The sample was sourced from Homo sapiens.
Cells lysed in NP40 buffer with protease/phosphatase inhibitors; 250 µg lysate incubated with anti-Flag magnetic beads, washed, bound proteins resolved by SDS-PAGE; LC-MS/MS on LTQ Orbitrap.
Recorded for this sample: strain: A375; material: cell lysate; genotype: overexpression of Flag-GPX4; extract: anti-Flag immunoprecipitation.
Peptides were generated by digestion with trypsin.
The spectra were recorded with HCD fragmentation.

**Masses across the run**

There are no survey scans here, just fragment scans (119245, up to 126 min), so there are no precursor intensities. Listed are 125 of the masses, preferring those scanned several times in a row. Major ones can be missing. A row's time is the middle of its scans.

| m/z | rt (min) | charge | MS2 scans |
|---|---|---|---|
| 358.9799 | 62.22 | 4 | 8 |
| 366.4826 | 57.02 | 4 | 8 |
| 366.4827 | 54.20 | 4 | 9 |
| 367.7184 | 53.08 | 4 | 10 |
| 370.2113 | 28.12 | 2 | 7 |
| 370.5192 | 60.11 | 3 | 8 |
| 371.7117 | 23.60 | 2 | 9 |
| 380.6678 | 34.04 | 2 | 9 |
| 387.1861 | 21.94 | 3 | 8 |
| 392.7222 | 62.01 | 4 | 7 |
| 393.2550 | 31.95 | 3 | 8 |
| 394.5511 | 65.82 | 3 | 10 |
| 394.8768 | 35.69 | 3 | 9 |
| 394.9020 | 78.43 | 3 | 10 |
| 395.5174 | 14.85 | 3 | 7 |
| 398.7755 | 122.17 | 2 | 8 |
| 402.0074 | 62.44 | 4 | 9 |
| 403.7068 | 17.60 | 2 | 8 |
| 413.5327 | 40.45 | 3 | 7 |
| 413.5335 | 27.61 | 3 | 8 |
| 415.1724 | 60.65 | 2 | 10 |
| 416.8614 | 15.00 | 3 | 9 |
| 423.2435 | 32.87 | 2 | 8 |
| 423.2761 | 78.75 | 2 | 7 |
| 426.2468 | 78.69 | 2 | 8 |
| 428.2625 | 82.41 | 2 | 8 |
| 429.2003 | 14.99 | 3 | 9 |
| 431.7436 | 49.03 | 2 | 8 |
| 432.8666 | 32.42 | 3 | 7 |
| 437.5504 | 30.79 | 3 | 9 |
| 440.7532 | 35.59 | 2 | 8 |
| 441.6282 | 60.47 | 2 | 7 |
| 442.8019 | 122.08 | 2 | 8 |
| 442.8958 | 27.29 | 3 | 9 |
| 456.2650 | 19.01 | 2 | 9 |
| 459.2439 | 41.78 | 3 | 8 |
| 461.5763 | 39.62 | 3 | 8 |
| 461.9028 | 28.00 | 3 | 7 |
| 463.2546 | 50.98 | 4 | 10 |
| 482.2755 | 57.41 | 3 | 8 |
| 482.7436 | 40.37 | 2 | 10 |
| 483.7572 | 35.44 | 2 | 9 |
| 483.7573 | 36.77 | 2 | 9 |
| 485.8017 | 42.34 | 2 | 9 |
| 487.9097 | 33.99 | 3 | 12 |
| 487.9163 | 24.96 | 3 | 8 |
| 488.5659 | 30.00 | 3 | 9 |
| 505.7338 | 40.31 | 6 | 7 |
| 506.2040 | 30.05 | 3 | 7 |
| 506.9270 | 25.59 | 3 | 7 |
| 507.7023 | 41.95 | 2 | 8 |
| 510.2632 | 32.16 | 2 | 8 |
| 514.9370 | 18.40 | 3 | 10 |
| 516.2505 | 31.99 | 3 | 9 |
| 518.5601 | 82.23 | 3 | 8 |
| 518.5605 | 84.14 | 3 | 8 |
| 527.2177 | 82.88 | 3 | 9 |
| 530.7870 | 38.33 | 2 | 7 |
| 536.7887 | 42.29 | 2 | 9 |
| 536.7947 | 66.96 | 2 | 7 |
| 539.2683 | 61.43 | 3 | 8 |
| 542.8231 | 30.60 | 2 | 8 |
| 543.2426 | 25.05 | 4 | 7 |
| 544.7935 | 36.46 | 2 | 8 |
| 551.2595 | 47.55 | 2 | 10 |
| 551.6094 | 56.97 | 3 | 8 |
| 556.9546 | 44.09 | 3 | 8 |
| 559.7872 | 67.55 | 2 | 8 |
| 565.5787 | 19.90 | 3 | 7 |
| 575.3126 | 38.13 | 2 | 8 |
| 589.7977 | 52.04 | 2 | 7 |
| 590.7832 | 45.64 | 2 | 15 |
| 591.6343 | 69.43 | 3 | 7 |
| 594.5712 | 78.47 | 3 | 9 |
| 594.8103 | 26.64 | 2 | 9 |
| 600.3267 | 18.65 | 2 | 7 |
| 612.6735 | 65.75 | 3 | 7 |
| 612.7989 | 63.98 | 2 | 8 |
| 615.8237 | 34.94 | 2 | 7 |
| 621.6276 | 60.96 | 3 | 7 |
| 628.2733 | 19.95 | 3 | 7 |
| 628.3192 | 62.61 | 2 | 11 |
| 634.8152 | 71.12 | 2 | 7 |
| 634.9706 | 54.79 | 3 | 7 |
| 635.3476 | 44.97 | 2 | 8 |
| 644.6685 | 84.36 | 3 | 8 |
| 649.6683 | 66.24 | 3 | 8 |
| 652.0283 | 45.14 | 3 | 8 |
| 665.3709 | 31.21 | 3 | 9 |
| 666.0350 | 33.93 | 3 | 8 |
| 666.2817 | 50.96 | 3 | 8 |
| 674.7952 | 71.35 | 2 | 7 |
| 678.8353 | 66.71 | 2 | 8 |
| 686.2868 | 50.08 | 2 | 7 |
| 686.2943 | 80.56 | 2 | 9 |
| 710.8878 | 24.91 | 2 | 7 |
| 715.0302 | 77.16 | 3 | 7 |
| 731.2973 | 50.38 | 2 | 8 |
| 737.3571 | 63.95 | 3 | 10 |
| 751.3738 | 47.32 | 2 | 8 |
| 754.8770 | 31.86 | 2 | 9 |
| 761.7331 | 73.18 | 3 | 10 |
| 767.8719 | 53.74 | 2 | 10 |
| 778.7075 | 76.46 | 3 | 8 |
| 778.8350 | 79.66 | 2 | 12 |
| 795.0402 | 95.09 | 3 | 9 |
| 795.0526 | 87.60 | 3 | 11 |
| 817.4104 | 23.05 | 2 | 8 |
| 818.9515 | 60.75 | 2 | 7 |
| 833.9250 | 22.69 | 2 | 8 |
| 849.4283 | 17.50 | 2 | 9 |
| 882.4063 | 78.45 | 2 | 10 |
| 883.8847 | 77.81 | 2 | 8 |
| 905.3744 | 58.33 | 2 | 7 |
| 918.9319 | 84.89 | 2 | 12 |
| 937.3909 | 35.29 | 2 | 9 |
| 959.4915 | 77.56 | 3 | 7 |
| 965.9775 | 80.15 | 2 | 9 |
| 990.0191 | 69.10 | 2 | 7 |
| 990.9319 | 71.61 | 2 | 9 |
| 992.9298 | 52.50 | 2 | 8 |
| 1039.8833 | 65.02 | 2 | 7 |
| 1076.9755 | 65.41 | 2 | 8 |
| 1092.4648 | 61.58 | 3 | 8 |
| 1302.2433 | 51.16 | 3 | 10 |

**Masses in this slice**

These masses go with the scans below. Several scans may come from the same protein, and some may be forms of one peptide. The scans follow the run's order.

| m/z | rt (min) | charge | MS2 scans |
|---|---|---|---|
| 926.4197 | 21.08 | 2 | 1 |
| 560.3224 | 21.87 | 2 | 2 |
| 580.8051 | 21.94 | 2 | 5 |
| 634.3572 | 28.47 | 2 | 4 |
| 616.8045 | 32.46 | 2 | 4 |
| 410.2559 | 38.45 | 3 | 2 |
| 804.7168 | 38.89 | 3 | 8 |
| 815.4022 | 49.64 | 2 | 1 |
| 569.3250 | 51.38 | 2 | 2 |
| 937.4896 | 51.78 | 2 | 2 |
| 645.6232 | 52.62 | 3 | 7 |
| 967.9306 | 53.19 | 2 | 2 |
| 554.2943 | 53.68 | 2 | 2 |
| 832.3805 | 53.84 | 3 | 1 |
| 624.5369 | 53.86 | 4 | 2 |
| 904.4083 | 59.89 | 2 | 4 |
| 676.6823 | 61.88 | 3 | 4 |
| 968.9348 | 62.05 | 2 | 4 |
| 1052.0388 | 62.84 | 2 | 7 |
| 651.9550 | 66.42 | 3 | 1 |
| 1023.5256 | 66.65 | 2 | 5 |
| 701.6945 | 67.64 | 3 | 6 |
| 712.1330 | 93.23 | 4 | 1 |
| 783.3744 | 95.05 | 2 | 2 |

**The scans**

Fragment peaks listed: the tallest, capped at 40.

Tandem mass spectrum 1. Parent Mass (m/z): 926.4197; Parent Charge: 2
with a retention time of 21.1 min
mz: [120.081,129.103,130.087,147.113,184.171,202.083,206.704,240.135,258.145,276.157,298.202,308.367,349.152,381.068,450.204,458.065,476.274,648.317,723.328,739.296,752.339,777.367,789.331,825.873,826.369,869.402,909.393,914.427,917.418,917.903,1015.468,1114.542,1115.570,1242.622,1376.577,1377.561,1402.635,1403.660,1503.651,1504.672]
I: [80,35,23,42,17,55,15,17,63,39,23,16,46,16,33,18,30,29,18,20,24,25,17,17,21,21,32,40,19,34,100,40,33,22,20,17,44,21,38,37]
Annotated peaks:
147.113 y1 +K
276.157 y2 +E
476.274 y4 +TV
648.317 y6 +GD
777.367 y7 +E
914.427 y8 +H
1015.468 y9 +T
1114.542 y10 +V
1402.635 y12 +C(cam)Q
1503.651 y13 +T
752.339 y13(2+)
825.873 y14(2+) +F
869.402 y15(2+) +S
202.083 b2 +NS
349.152 b3 +F
450.204 b4 +T
1376.577 b12
739.296 b13(2+) +T
129.103 y1-H2O
130.087 y1-NH3
258.145 y2-H2O
917.418 prec-H2O(2+)
917.903 prec-NH3(2+)
120.081 imm(F)
826.369 y14(2+) iso1
Shortlist: {"NSFTC(cam)QVTHEGDTVEK": 0.99}

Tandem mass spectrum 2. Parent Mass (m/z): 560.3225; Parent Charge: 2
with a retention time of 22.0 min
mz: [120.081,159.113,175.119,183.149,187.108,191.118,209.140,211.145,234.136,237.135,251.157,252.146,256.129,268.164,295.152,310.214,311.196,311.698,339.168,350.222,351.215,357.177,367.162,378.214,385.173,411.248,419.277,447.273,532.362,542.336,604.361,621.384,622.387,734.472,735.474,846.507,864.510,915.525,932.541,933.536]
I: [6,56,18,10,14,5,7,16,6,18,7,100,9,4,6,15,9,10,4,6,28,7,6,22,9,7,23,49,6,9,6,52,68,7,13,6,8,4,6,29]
Annotated peaks:
622.387 y4
311.698 y4(2+)
735.474 y5 +I
864.510 y6 +E
933.536 y7 +S(-h2o)
187.108 b2 +VS
256.129 b3 +S(-h2o)
385.173 b4 +E
846.507 y6-H2O
915.525 y7-H2O
367.162 b4-H2O
159.113 a2
357.177 a4
Shortlist: {"VSS(-h2o)EIRYRK": 0.75, "VSSE(-h2o)IRYRK": 0.05}

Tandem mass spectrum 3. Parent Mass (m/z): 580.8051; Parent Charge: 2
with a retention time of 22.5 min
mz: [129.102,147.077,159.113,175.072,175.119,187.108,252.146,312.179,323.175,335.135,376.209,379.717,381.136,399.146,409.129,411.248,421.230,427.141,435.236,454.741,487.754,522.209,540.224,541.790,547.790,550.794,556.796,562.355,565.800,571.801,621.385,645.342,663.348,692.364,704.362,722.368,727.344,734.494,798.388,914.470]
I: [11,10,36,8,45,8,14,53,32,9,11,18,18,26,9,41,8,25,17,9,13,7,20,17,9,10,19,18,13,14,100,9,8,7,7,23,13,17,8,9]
Annotated peaks:
175.119 y1 +R
312.179 y2 +H
411.248 y3 +V
454.741 y7-H2O(2+)
571.801 prec-H2O(2+)
Shortlist: {"YAMRDLVHR": 0.90}

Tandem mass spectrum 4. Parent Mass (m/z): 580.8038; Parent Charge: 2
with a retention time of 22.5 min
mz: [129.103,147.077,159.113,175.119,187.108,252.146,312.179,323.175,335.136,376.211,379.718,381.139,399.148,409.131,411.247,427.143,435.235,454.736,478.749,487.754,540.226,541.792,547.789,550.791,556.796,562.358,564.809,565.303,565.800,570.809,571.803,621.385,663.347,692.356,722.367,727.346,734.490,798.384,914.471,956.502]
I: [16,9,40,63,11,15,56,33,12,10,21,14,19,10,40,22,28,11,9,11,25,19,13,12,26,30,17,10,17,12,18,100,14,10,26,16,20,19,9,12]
The same precursor as scan 3 and at about the same time. The peaks in common include that scan's y1, y2 and y3.
Annotated peaks:
175.119 y1 +R
312.179 y2 +H
411.247 y3 +V
571.803 prec-H2O(2+)
Shortlist: {"YAMRDLVHR": 0.90}

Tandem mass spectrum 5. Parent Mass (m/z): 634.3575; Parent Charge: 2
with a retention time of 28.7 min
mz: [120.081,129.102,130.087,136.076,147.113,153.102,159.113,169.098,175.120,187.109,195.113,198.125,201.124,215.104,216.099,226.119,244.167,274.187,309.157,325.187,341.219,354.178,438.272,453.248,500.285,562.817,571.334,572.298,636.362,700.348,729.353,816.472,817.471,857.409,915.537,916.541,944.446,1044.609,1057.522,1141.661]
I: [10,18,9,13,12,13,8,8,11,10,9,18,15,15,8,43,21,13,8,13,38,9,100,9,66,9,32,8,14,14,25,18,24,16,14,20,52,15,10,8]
Annotated peaks:
147.113 y1 +K
244.167 y2 +P
341.219 y3 +P
438.272 y4 +P
226.119 b2 +(cam)-AP
354.178 b3 +Q
453.248 b4 +V
129.102 y1-H2O
130.087 y1-NH3
198.125 a2
325.187 internal-PQV
136.076 imm(Y)
Shortlist: {"(cam)-APQVYTIPPPK": 0.70}

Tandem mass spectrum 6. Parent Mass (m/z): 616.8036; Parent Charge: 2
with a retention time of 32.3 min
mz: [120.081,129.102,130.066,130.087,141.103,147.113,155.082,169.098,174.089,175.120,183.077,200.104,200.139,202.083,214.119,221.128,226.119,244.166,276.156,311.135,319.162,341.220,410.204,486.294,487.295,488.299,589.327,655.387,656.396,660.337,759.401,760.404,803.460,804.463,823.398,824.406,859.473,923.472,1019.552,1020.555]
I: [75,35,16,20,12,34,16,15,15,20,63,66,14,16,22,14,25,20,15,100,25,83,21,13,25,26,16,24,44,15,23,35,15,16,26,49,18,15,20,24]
Annotated peaks:
147.113 y1 +K
244.166 y2 +P
341.220 y3 +P
660.337 y6 +TM(ox)A
823.398 y7 +Y
183.077 b2 +(fo)-GP
311.135 b3 +Q
410.204 b4 +V
129.102 y1-H2O
130.087 y1-NH3
759.401 y7-CH4SO
155.082 a2
Shortlist: {"(fo)-GPQVYTM(ox)APPK": 0.85}

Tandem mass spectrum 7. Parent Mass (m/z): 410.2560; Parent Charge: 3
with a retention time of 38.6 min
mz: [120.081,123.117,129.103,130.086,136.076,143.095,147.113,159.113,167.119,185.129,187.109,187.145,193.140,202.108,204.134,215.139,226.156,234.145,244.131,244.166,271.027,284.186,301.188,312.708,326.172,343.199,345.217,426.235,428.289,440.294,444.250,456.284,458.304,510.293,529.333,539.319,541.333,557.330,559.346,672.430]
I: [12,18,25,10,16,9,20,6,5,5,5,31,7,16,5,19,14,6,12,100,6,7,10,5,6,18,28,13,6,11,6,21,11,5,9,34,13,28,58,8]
Annotated peaks:
147.113 y1 +K
244.166 y2 +P
345.217 y3 +T
458.304 y4 +L
559.346 y5 +T
672.430 y6 +I
244.131 b2 +KD
343.199 b3 +V
456.284 b4 +L
557.330 b5 +T
129.103 y1-H2O
130.086 y1-NH3
226.156 y2-H2O
440.294 y4-H2O
541.333 y5-H2O
326.172 b3-NH3
539.319 b5-H2O
428.289 a4
529.333 a5
187.145 internal-LT-CO
215.139 internal-LT
Shortlist: {"KDVLTITLTPK": 0.99}

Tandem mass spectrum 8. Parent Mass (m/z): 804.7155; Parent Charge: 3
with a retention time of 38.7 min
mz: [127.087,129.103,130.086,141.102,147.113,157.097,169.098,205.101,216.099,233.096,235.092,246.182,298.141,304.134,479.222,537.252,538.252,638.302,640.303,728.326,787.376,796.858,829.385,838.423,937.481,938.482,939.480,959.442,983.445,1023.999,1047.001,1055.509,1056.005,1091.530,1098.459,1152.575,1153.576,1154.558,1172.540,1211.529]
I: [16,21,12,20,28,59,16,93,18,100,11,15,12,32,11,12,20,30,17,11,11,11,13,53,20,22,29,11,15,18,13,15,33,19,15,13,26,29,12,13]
Annotated peaks:
147.113 y1 +K
246.182 y2 +V
537.252 y4 +C(cam)M
638.302 y5 +T
838.423 y7 +SI
937.481 y8 +V
1152.575 y10 +SQ
829.385 y14(2+)
233.096 b2 +TM
304.134 b3 +A
129.103 y1-H2O
130.086 y1-NH3
205.101 a2
141.102 internal-AP-CO
169.098 internal-AP
216.099 internal-QS
728.326 internal-PPKEEM(ox)
938.482 y8 iso1
Shortlist: {"TMAPPKEEM(ox)TQSQVSITC(cam)MVK": 0.95}

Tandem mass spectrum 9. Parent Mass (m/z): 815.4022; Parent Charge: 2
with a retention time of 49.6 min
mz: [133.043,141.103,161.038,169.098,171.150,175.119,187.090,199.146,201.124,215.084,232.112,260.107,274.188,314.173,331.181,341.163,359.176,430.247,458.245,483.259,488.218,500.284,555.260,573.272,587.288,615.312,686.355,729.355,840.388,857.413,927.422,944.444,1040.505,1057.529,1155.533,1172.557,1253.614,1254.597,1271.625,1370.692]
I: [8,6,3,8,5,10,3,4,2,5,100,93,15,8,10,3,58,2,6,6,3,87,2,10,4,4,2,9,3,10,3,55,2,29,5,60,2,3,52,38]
Annotated peaks:
175.119 y1 +R
274.188 y2 +V
500.284 y4 +PE
615.312 y5 +D
729.355 y6 +N
857.413 y7 +Q
944.444 y8 +S
1057.529 y9 +I
1172.557 y10 +D
1271.625 y11 +V
1370.692 y12 +V
260.107 b2 +C(cam)V
359.176 b3 +V
458.245 b4 +V
573.272 b5 +D
686.355 b6 +I
483.259 y4-NH3
840.388 y7-NH3
927.422 y8-NH3
1040.505 y9-NH3
1155.533 y10-NH3
1253.614 y11-H2O
1254.597 y11-NH3
341.163 b3-H2O
555.260 b5-H2O
133.043 a1
232.112 a2
331.181 a3
430.247 a4
171.150 internal-VV-CO
199.146 internal-VV
201.124 internal-IS
314.173 internal-VVD
Shortlist: {"C(cam)VVVDISQNDPEVR": 0.99}

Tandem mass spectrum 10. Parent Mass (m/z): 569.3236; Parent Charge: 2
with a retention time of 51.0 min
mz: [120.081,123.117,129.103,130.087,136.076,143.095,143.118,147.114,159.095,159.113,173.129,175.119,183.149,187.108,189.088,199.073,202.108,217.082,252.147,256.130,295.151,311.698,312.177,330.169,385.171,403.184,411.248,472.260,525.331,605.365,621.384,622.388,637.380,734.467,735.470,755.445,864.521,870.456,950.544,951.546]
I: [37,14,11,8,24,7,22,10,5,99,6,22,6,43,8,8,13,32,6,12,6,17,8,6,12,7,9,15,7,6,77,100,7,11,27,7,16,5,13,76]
Annotated peaks:
147.114 y1 +K
622.388 y4 +RYR
311.698 y4(2+)
735.470 y5 +I
864.521 y6 +E
951.546 y7 +S
187.108 b2 +VS
403.184 b4 +SE
129.103 y1-H2O
130.087 y1-NH3
605.365 y4-NH3
256.130 b3-H2O
385.171 b4-H2O
159.113 a2
189.088 internal-SE-CO
199.073 internal-SE-H2O
217.082 internal-SE
330.169 internal-SEI
136.076 imm(Y)
Shortlist: {"VSSEIRYRK": 0.98}

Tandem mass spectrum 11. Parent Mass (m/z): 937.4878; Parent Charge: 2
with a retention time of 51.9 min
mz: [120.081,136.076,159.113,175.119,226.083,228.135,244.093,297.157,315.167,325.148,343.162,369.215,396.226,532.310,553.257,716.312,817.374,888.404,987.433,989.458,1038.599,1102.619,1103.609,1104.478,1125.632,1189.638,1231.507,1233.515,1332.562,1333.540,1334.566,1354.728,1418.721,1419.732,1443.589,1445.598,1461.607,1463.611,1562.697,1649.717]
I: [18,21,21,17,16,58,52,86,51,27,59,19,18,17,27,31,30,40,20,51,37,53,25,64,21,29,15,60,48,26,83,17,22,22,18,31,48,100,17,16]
Annotated peaks:
532.310 y5
1418.721 y14
244.093 b2 +EN
343.162 b3 +V
1038.599 y11-CH4SO
1125.632 y12-CH4SO
1354.728 y14-CH4SO
226.083 b2-H2O
325.148 b3-H2O
315.167 a3
1419.732 y14 iso1
Shortlist: {"ENVLTQSPAIM(ox)AASLGQK": 0.85}

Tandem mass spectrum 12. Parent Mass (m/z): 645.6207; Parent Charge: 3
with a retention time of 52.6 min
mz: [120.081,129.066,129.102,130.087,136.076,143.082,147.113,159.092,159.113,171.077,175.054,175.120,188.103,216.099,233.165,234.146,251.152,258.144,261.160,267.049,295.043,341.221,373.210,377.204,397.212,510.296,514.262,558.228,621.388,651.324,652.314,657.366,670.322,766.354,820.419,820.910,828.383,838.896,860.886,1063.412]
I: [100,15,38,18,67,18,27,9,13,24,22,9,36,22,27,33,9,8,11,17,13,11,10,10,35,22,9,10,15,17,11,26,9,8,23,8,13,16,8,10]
Annotated peaks:
147.113 y1 +K
234.146 y2 +S
397.212 y3 +Y
510.296 y4 +L
657.366 y5 +F
820.419 y6 +Y
216.099 b2 +NT
129.102 y1-H2O
130.087 y1-NH3
188.103 a2
233.165 internal-FL-CO
261.160 internal-FL
558.228 internal-PPTM(ox)D
120.081 imm(F)
136.076 imm(Y)
Shortlist: {"NTPPTM(ox)DTDGS(-h2o)YFLYSK": 0.10, "NTPPTM(ox)D(-h2o)TDGSYFLYSK": 0.05, "NTPPT(-h2o)M(ox)DTDGSYFLYSK": 0.05, "NTPPTM(ox)DT(-h2o)DGSYFLYSK": 0.05}

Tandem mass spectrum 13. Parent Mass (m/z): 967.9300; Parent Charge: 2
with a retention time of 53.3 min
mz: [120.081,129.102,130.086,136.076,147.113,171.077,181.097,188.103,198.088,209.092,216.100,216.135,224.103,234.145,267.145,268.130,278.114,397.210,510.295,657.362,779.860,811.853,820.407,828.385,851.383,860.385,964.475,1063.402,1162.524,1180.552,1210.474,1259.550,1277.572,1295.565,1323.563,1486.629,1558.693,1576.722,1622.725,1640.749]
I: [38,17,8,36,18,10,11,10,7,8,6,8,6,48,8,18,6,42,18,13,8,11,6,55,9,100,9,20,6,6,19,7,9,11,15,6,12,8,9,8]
Annotated peaks:
147.113 y1 +K
234.145 y2 +S
397.210 y3 +Y
510.295 y4 +L
657.362 y5 +F
964.475 y8 +GSY
1180.552 y10 +TD
1277.572 y11 +D(-h2o)
1622.725 y14 +PTM(ox)
811.853 y14(2+)
860.385 y15(2+) +P
216.100 b2 +NT
129.102 y1-H2O
130.086 y1-NH3
216.135 y2-H2O
1259.550 y11-H2O
779.860 y14-CH4SO(2+)
828.385 y15-CH4SO(2+)
851.383 y15-H2O(2+)
198.088 b2-H2O
188.103 a2
120.081 imm(F)
136.076 imm(Y)
Shortlist: {"NTPPTM(ox)D(-h2o)TDGSYFLYSK": 0.50, "NTPPT(-h2o)M(ox)DTDGSYFLYSK": 0.30}

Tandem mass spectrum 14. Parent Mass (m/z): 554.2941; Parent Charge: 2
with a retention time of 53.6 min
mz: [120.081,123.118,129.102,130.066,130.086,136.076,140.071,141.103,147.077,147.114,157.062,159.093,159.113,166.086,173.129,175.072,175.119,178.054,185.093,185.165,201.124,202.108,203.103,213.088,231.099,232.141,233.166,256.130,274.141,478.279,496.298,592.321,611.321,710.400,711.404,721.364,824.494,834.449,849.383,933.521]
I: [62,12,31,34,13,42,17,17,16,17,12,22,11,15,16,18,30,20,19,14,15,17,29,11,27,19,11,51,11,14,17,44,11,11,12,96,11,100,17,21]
Annotated peaks:
175.119 y1 +R
232.141 y2 +G
478.279 y4 +FV
592.321 y5 +N
721.364 y6 +E
834.449 y7 +L
933.521 y8 +V
175.072 b2 +SS
274.141 b3 +V
157.062 b2-H2O
256.130 b3-H2O
147.077 a2
120.081 imm(F)
Shortlist: {"SSVLENFVGR": 0.99}

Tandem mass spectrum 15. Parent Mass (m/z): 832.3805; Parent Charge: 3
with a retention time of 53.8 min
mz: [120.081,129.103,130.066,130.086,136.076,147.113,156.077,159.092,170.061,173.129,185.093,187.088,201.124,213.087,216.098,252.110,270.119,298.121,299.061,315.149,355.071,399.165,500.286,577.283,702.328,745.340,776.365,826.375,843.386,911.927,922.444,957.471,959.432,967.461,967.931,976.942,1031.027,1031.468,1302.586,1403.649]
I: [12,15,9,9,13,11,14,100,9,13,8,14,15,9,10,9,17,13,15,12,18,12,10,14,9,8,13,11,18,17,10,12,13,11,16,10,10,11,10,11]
Annotated peaks:
156.077 y1 +H
270.119 y2 +N
577.283 y5 +GLH
843.386 y7 +HE
1302.586 y11
1403.649 y12 +T
702.328 y12(2+)
826.375 y14(2+) +TF
911.927 y16(2+) +GN
252.110 y2-H2O
1031.468 y18-NH3(2+)
213.087 b2-H2O
399.165 b3-H2O
216.098 internal-NT
120.081 imm(F)
159.092 imm(W)
Shortlist: {"ETWQQGNTFTC(cam)SVLHEGLHNH": 0.90}

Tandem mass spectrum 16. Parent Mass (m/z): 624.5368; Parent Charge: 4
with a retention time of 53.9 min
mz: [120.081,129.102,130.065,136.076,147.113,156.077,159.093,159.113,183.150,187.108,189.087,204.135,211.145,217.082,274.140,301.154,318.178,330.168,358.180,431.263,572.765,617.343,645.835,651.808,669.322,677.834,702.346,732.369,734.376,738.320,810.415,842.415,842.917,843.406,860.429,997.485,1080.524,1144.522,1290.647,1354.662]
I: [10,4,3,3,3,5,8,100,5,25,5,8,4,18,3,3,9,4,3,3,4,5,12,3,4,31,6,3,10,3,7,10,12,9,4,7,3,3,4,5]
Annotated peaks: nothing assigned
Shortlist: no peptide assigned

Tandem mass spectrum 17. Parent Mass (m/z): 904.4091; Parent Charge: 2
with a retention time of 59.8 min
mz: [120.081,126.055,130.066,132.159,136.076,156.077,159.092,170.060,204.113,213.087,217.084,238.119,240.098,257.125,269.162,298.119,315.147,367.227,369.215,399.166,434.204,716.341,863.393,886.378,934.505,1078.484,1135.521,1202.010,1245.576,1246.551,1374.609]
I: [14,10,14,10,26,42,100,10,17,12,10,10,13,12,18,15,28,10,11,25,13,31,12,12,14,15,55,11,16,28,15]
Annotated peaks:
156.077 y1 +H
269.162 y2 +L
716.341 y6
863.393 y7 +F
1078.484 y9 +NT
1135.521 y10 +G
1245.576 y11-H2O
1246.551 y11-NH3
1374.609 y12-NH3
213.087 b2-H2O
399.166 b3-H2O
257.125 internal-QQ
315.147 internal-WQ
120.081 imm(F)
159.092 imm(W)
Shortlist: {"ETWQQGNTFTC(cam)SVLH": 0.90}

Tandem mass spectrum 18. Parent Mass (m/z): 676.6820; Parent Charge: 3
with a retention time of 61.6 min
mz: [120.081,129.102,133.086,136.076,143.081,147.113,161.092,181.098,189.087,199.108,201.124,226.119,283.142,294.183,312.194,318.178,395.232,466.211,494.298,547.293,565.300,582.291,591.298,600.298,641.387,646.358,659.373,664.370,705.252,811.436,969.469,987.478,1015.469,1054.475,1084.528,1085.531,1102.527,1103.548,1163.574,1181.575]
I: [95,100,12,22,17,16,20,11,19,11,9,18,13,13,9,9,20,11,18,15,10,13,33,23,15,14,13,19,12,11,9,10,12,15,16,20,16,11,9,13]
Annotated peaks: nothing assigned
Shortlist: not identified

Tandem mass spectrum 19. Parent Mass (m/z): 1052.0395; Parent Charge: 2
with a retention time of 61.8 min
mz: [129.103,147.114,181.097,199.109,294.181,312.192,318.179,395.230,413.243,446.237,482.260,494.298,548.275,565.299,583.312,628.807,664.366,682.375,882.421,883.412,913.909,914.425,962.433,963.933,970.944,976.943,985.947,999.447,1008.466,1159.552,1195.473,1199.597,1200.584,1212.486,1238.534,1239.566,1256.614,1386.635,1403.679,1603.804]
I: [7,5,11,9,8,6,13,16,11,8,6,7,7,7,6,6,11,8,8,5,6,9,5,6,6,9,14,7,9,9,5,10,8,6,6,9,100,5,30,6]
Annotated peaks:
147.114 y1 +K
318.179 y3 +GN
446.237 y4 +Q
1159.552 y10
1256.614 y11 +P
628.807 y11(2+)
1403.679 y12 +F
1603.804 y14 +TV
129.103 y1-H2O
1239.566 y11-NH3
1386.635 y12-NH3
482.260 b5-H2O
583.312 b6-H2O
682.375 b7-H2O
181.097 internal-TP-H2O
199.109 internal-TP
294.181 internal-PTL-H2O
312.192 internal-PTL
413.243 internal-TPTL
Shortlist: {"STPTLTVFPPSTE(cam)ELQGNK": 0.20, "STPTLTVFPPSTEE(cam)LQGNK": 0.20}

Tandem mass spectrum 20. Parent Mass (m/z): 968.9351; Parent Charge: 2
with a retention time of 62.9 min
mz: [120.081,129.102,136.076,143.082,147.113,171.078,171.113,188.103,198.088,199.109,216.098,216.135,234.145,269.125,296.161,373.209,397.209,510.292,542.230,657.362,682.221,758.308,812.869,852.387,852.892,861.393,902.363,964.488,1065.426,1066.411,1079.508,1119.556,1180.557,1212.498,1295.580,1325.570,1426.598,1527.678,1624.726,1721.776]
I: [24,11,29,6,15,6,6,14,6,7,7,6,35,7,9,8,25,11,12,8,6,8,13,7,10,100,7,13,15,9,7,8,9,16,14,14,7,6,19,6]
Annotated peaks:
147.113 y1 +K
234.145 y2 +S
397.209 y3 +Y
510.292 y4 +L
657.362 y5 +F
964.488 y8 +GSY
1079.508 y9 +D
1180.557 y10 +T
1295.580 y11 +D
1527.678 y13 +TM
1624.726 y14 +P
812.869 y14(2+)
1721.776 y15 +P
861.393 y15(2+)
216.098 b2 +NT
129.102 y1-H2O
216.135 y2-H2O
852.387 y15-H2O(2+)
198.088 b2-H2O
188.103 a2
171.113 internal-TP-CO
199.109 internal-TP
296.161 internal-TPP
542.230 internal-PPTMD
120.081 imm(F)
136.076 imm(Y)
852.892 y15-H2O(2+) iso1
Shortlist: {"NTPPTMDTDGSYFLYSK": 0.99}

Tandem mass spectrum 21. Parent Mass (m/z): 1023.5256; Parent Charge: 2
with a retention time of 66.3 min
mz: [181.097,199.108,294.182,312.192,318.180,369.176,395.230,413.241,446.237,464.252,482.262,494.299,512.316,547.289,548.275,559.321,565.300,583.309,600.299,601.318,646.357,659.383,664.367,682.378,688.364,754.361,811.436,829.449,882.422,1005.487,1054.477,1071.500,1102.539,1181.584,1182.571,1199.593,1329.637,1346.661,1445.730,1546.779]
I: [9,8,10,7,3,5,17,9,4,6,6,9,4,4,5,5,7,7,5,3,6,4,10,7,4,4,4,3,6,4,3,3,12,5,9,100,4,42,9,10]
Annotated peaks:
318.180 y3 +GNK
446.237 y4 +Q
559.321 y5 +L
688.364 y6 +E
1005.487 y9 +STE
1102.539 y10 +P
1199.593 y11 +P
600.299 y11(2+)
1346.661 y12 +F
1445.730 y13 +V
1546.779 y14 +T
601.318 b6
1181.584 y11-H2O
1182.571 y11-NH3
1329.637 y12-NH3
369.176 b4-H2O
482.262 b5-H2O
583.309 b6-H2O
682.378 b7-H2O
829.449 b8-H2O
181.097 internal-TP-H2O
199.108 internal-TP
294.182 internal-PTL-H2O
312.192 internal-PTL
413.241 internal-TPTL
Shortlist: {"STPTLTVFPPSTEELQGNK": 0.99}

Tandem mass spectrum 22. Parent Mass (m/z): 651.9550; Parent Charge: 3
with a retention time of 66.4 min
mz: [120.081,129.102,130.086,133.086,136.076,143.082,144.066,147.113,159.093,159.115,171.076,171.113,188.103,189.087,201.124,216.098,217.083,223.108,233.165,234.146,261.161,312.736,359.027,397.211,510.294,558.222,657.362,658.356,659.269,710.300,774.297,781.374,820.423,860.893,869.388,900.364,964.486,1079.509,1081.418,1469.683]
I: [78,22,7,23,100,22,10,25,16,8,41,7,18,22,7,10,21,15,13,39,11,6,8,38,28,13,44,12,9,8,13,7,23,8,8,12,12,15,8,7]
Against scan 20, the neutral mass is about 16.99 Da heavier. Shared peaks include that scan's y1, y2, y3, y4, y5, y8 and y9.
Annotated peaks:
147.113 y1 +K
234.146 y2 +S
397.211 y3 +Y
510.294 y4 +L
657.362 y5 +F
820.423 y6 +Y
964.486 y8 +GS
1079.509 y9 +D
869.388 y15(2+)
217.083 b2 +N(deam)T
659.269 b6
774.297 b7 +D
129.102 y1-H2O
130.086 y1-NH3
710.300 b7-CH4SO
189.087 a2
233.165 internal-FL-CO
261.161 internal-FL
558.222 internal-PPTM(ox)D
120.081 imm(F)
136.076 imm(Y)
Shortlist: {"N(deam)TPPTM(ox)DTDGSYFLYSK": 0.80, "N(deam)TP(ox)PTMDTDGSYFLYSK": 0.05, "N(deam)TPP(ox)TMDTDGSYFLYSK": 0.05}

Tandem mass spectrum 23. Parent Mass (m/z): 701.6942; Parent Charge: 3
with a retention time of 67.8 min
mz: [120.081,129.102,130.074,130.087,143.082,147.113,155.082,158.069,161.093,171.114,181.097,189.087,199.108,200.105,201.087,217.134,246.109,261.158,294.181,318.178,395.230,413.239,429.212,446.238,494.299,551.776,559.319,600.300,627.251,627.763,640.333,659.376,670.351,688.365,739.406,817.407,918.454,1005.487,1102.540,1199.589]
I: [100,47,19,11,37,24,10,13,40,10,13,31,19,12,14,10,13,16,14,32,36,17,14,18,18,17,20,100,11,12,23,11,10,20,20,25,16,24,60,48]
Compared with scan 21, this peptide measures about 57.02 Da heavier. Recurring here: that scan's y3, y4, y5, y6, y9, y10, y11 and y11(2+).
Annotated peaks:
147.113 y1 +K
261.158 y2 +N
318.178 y3 +G
446.238 y4 +Q
559.319 y5 +L
688.365 y6 +E
817.407 y7 +E
918.454 y8 +T
1005.487 y9 +S
1102.540 y10 +P
551.776 y10(2+)
1199.589 y11 +P
600.300 y11(2+)
246.109 b2 +(cam)-ST
129.102 y1-H2O
130.087 y1-NH3
429.212 y4-NH3
670.351 y6-H2O
640.333 b6-H2O
739.406 b7-H2O
161.093 internal-ST-CO
171.114 internal-TP-CO
181.097 internal-TP-H2O
189.087 internal-ST
199.108 internal-TP
413.239 internal-TPTL
659.376 internal-PTLTVF
120.081 imm(F)
Shortlist: {"(cam)-STPTLTVFPPSTEELQGNK": 0.60}

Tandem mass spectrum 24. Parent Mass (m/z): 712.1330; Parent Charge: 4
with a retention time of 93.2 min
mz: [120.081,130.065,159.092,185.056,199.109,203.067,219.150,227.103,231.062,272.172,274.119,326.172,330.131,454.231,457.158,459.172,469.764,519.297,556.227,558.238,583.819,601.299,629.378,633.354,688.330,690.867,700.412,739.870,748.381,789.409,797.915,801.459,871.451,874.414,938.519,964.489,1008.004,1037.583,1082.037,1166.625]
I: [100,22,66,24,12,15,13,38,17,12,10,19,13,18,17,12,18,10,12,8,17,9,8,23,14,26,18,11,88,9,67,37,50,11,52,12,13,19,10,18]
Annotated peaks: nothing assigned
Shortlist: unknown

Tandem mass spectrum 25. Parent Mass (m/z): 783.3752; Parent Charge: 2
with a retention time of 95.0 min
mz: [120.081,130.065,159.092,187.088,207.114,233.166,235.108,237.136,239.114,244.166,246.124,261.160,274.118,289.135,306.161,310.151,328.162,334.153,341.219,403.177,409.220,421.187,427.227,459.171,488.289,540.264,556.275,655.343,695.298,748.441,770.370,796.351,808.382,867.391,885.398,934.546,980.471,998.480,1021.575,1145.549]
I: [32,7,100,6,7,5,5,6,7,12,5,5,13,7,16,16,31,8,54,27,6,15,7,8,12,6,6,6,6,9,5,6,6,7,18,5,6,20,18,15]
Annotated peaks:
328.162 y3 +HTA
427.227 y4 +V
556.275 y5 +E
655.343 y6 +V
770.370 y7 +D
885.398 y8 +D
998.480 y9 +I
1145.549 y10 +F
235.108 b2 +FS
421.187 b3 +W
310.151 y3-H2O
409.220 y4-H2O
867.391 y8-H2O
980.471 y9-H2O
403.177 b3-H2O
207.114 a2
233.166 internal-FI-CO
237.136 internal-VH
239.114 internal-HT
246.124 internal-SW-CO
261.160 internal-FI
274.118 internal-SW
306.161 internal-WF-CO
334.153 internal-WF
459.171 internal-DDVE
120.081 imm(F)
159.092 imm(W)
Shortlist: {"FSWFIDDVEVHTA": 0.90}

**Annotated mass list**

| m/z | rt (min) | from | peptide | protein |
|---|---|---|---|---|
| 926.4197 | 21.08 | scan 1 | NSFTC(cam)QVTHEGDTVEK | - |
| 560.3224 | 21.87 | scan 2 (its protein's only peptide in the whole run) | VSS(-h2o)EIRYRK (site uncertain) | GRAMD1A (rests on one peptide) |
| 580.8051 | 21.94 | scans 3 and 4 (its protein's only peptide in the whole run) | YAMRDLVHR | CTNND2 (rests on one peptide) |
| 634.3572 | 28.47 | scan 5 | (cam)-APQVYTIPPPK (uncertain) | - |
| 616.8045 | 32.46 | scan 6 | (fo)-GPQVYTM(ox)APPK | - |
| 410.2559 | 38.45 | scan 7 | KDVLTITLTPK | - |
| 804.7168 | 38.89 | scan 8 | TMAPPKEEM(ox)TQSQVSITC(cam)MVK | - |
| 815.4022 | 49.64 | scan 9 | C(cam)VVVDISQNDPEVR | - |
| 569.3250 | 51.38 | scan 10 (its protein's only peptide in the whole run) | VSSEIRYRK | GRAMD1A (rests on one peptide) |
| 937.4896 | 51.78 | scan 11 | ENVLTQSPAIM(ox)AASLGQK | - |
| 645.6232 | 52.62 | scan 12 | NTPPTM(ox)DTDGS(-h2o)YFLYSK (only a guess) | - |
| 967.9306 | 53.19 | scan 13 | NTPPTM(ox)D(-h2o)TDGSYFLYSK (uncertain) | - |
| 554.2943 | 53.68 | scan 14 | SSVLENFVGR | DNM2 (or a close relative) |
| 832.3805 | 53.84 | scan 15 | ETWQQGNTFTC(cam)SVLHEGLHNH | - |
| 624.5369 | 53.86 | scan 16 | not assigned | - |
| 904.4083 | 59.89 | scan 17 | ETWQQGNTFTC(cam)SVLH | - |
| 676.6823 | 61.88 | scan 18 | not assigned | - |
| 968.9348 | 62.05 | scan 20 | NTPPTMDTDGSYFLYSK | - |
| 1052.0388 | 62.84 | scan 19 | STPTLTVFPPSTE(cam)ELQGNK (only a guess) | - |
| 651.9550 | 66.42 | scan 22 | N(deam)TPPTM(ox)DTDGSYFLYSK (site uncertain) | - |
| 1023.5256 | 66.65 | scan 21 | STPTLTVFPPSTEELQGNK | - |
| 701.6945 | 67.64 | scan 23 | (cam)-STPTLTVFPPSTEELQGNK (uncertain) | - |
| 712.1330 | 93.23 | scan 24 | not assigned | - |
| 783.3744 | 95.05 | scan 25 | FSWFIDDVEVHTA | - |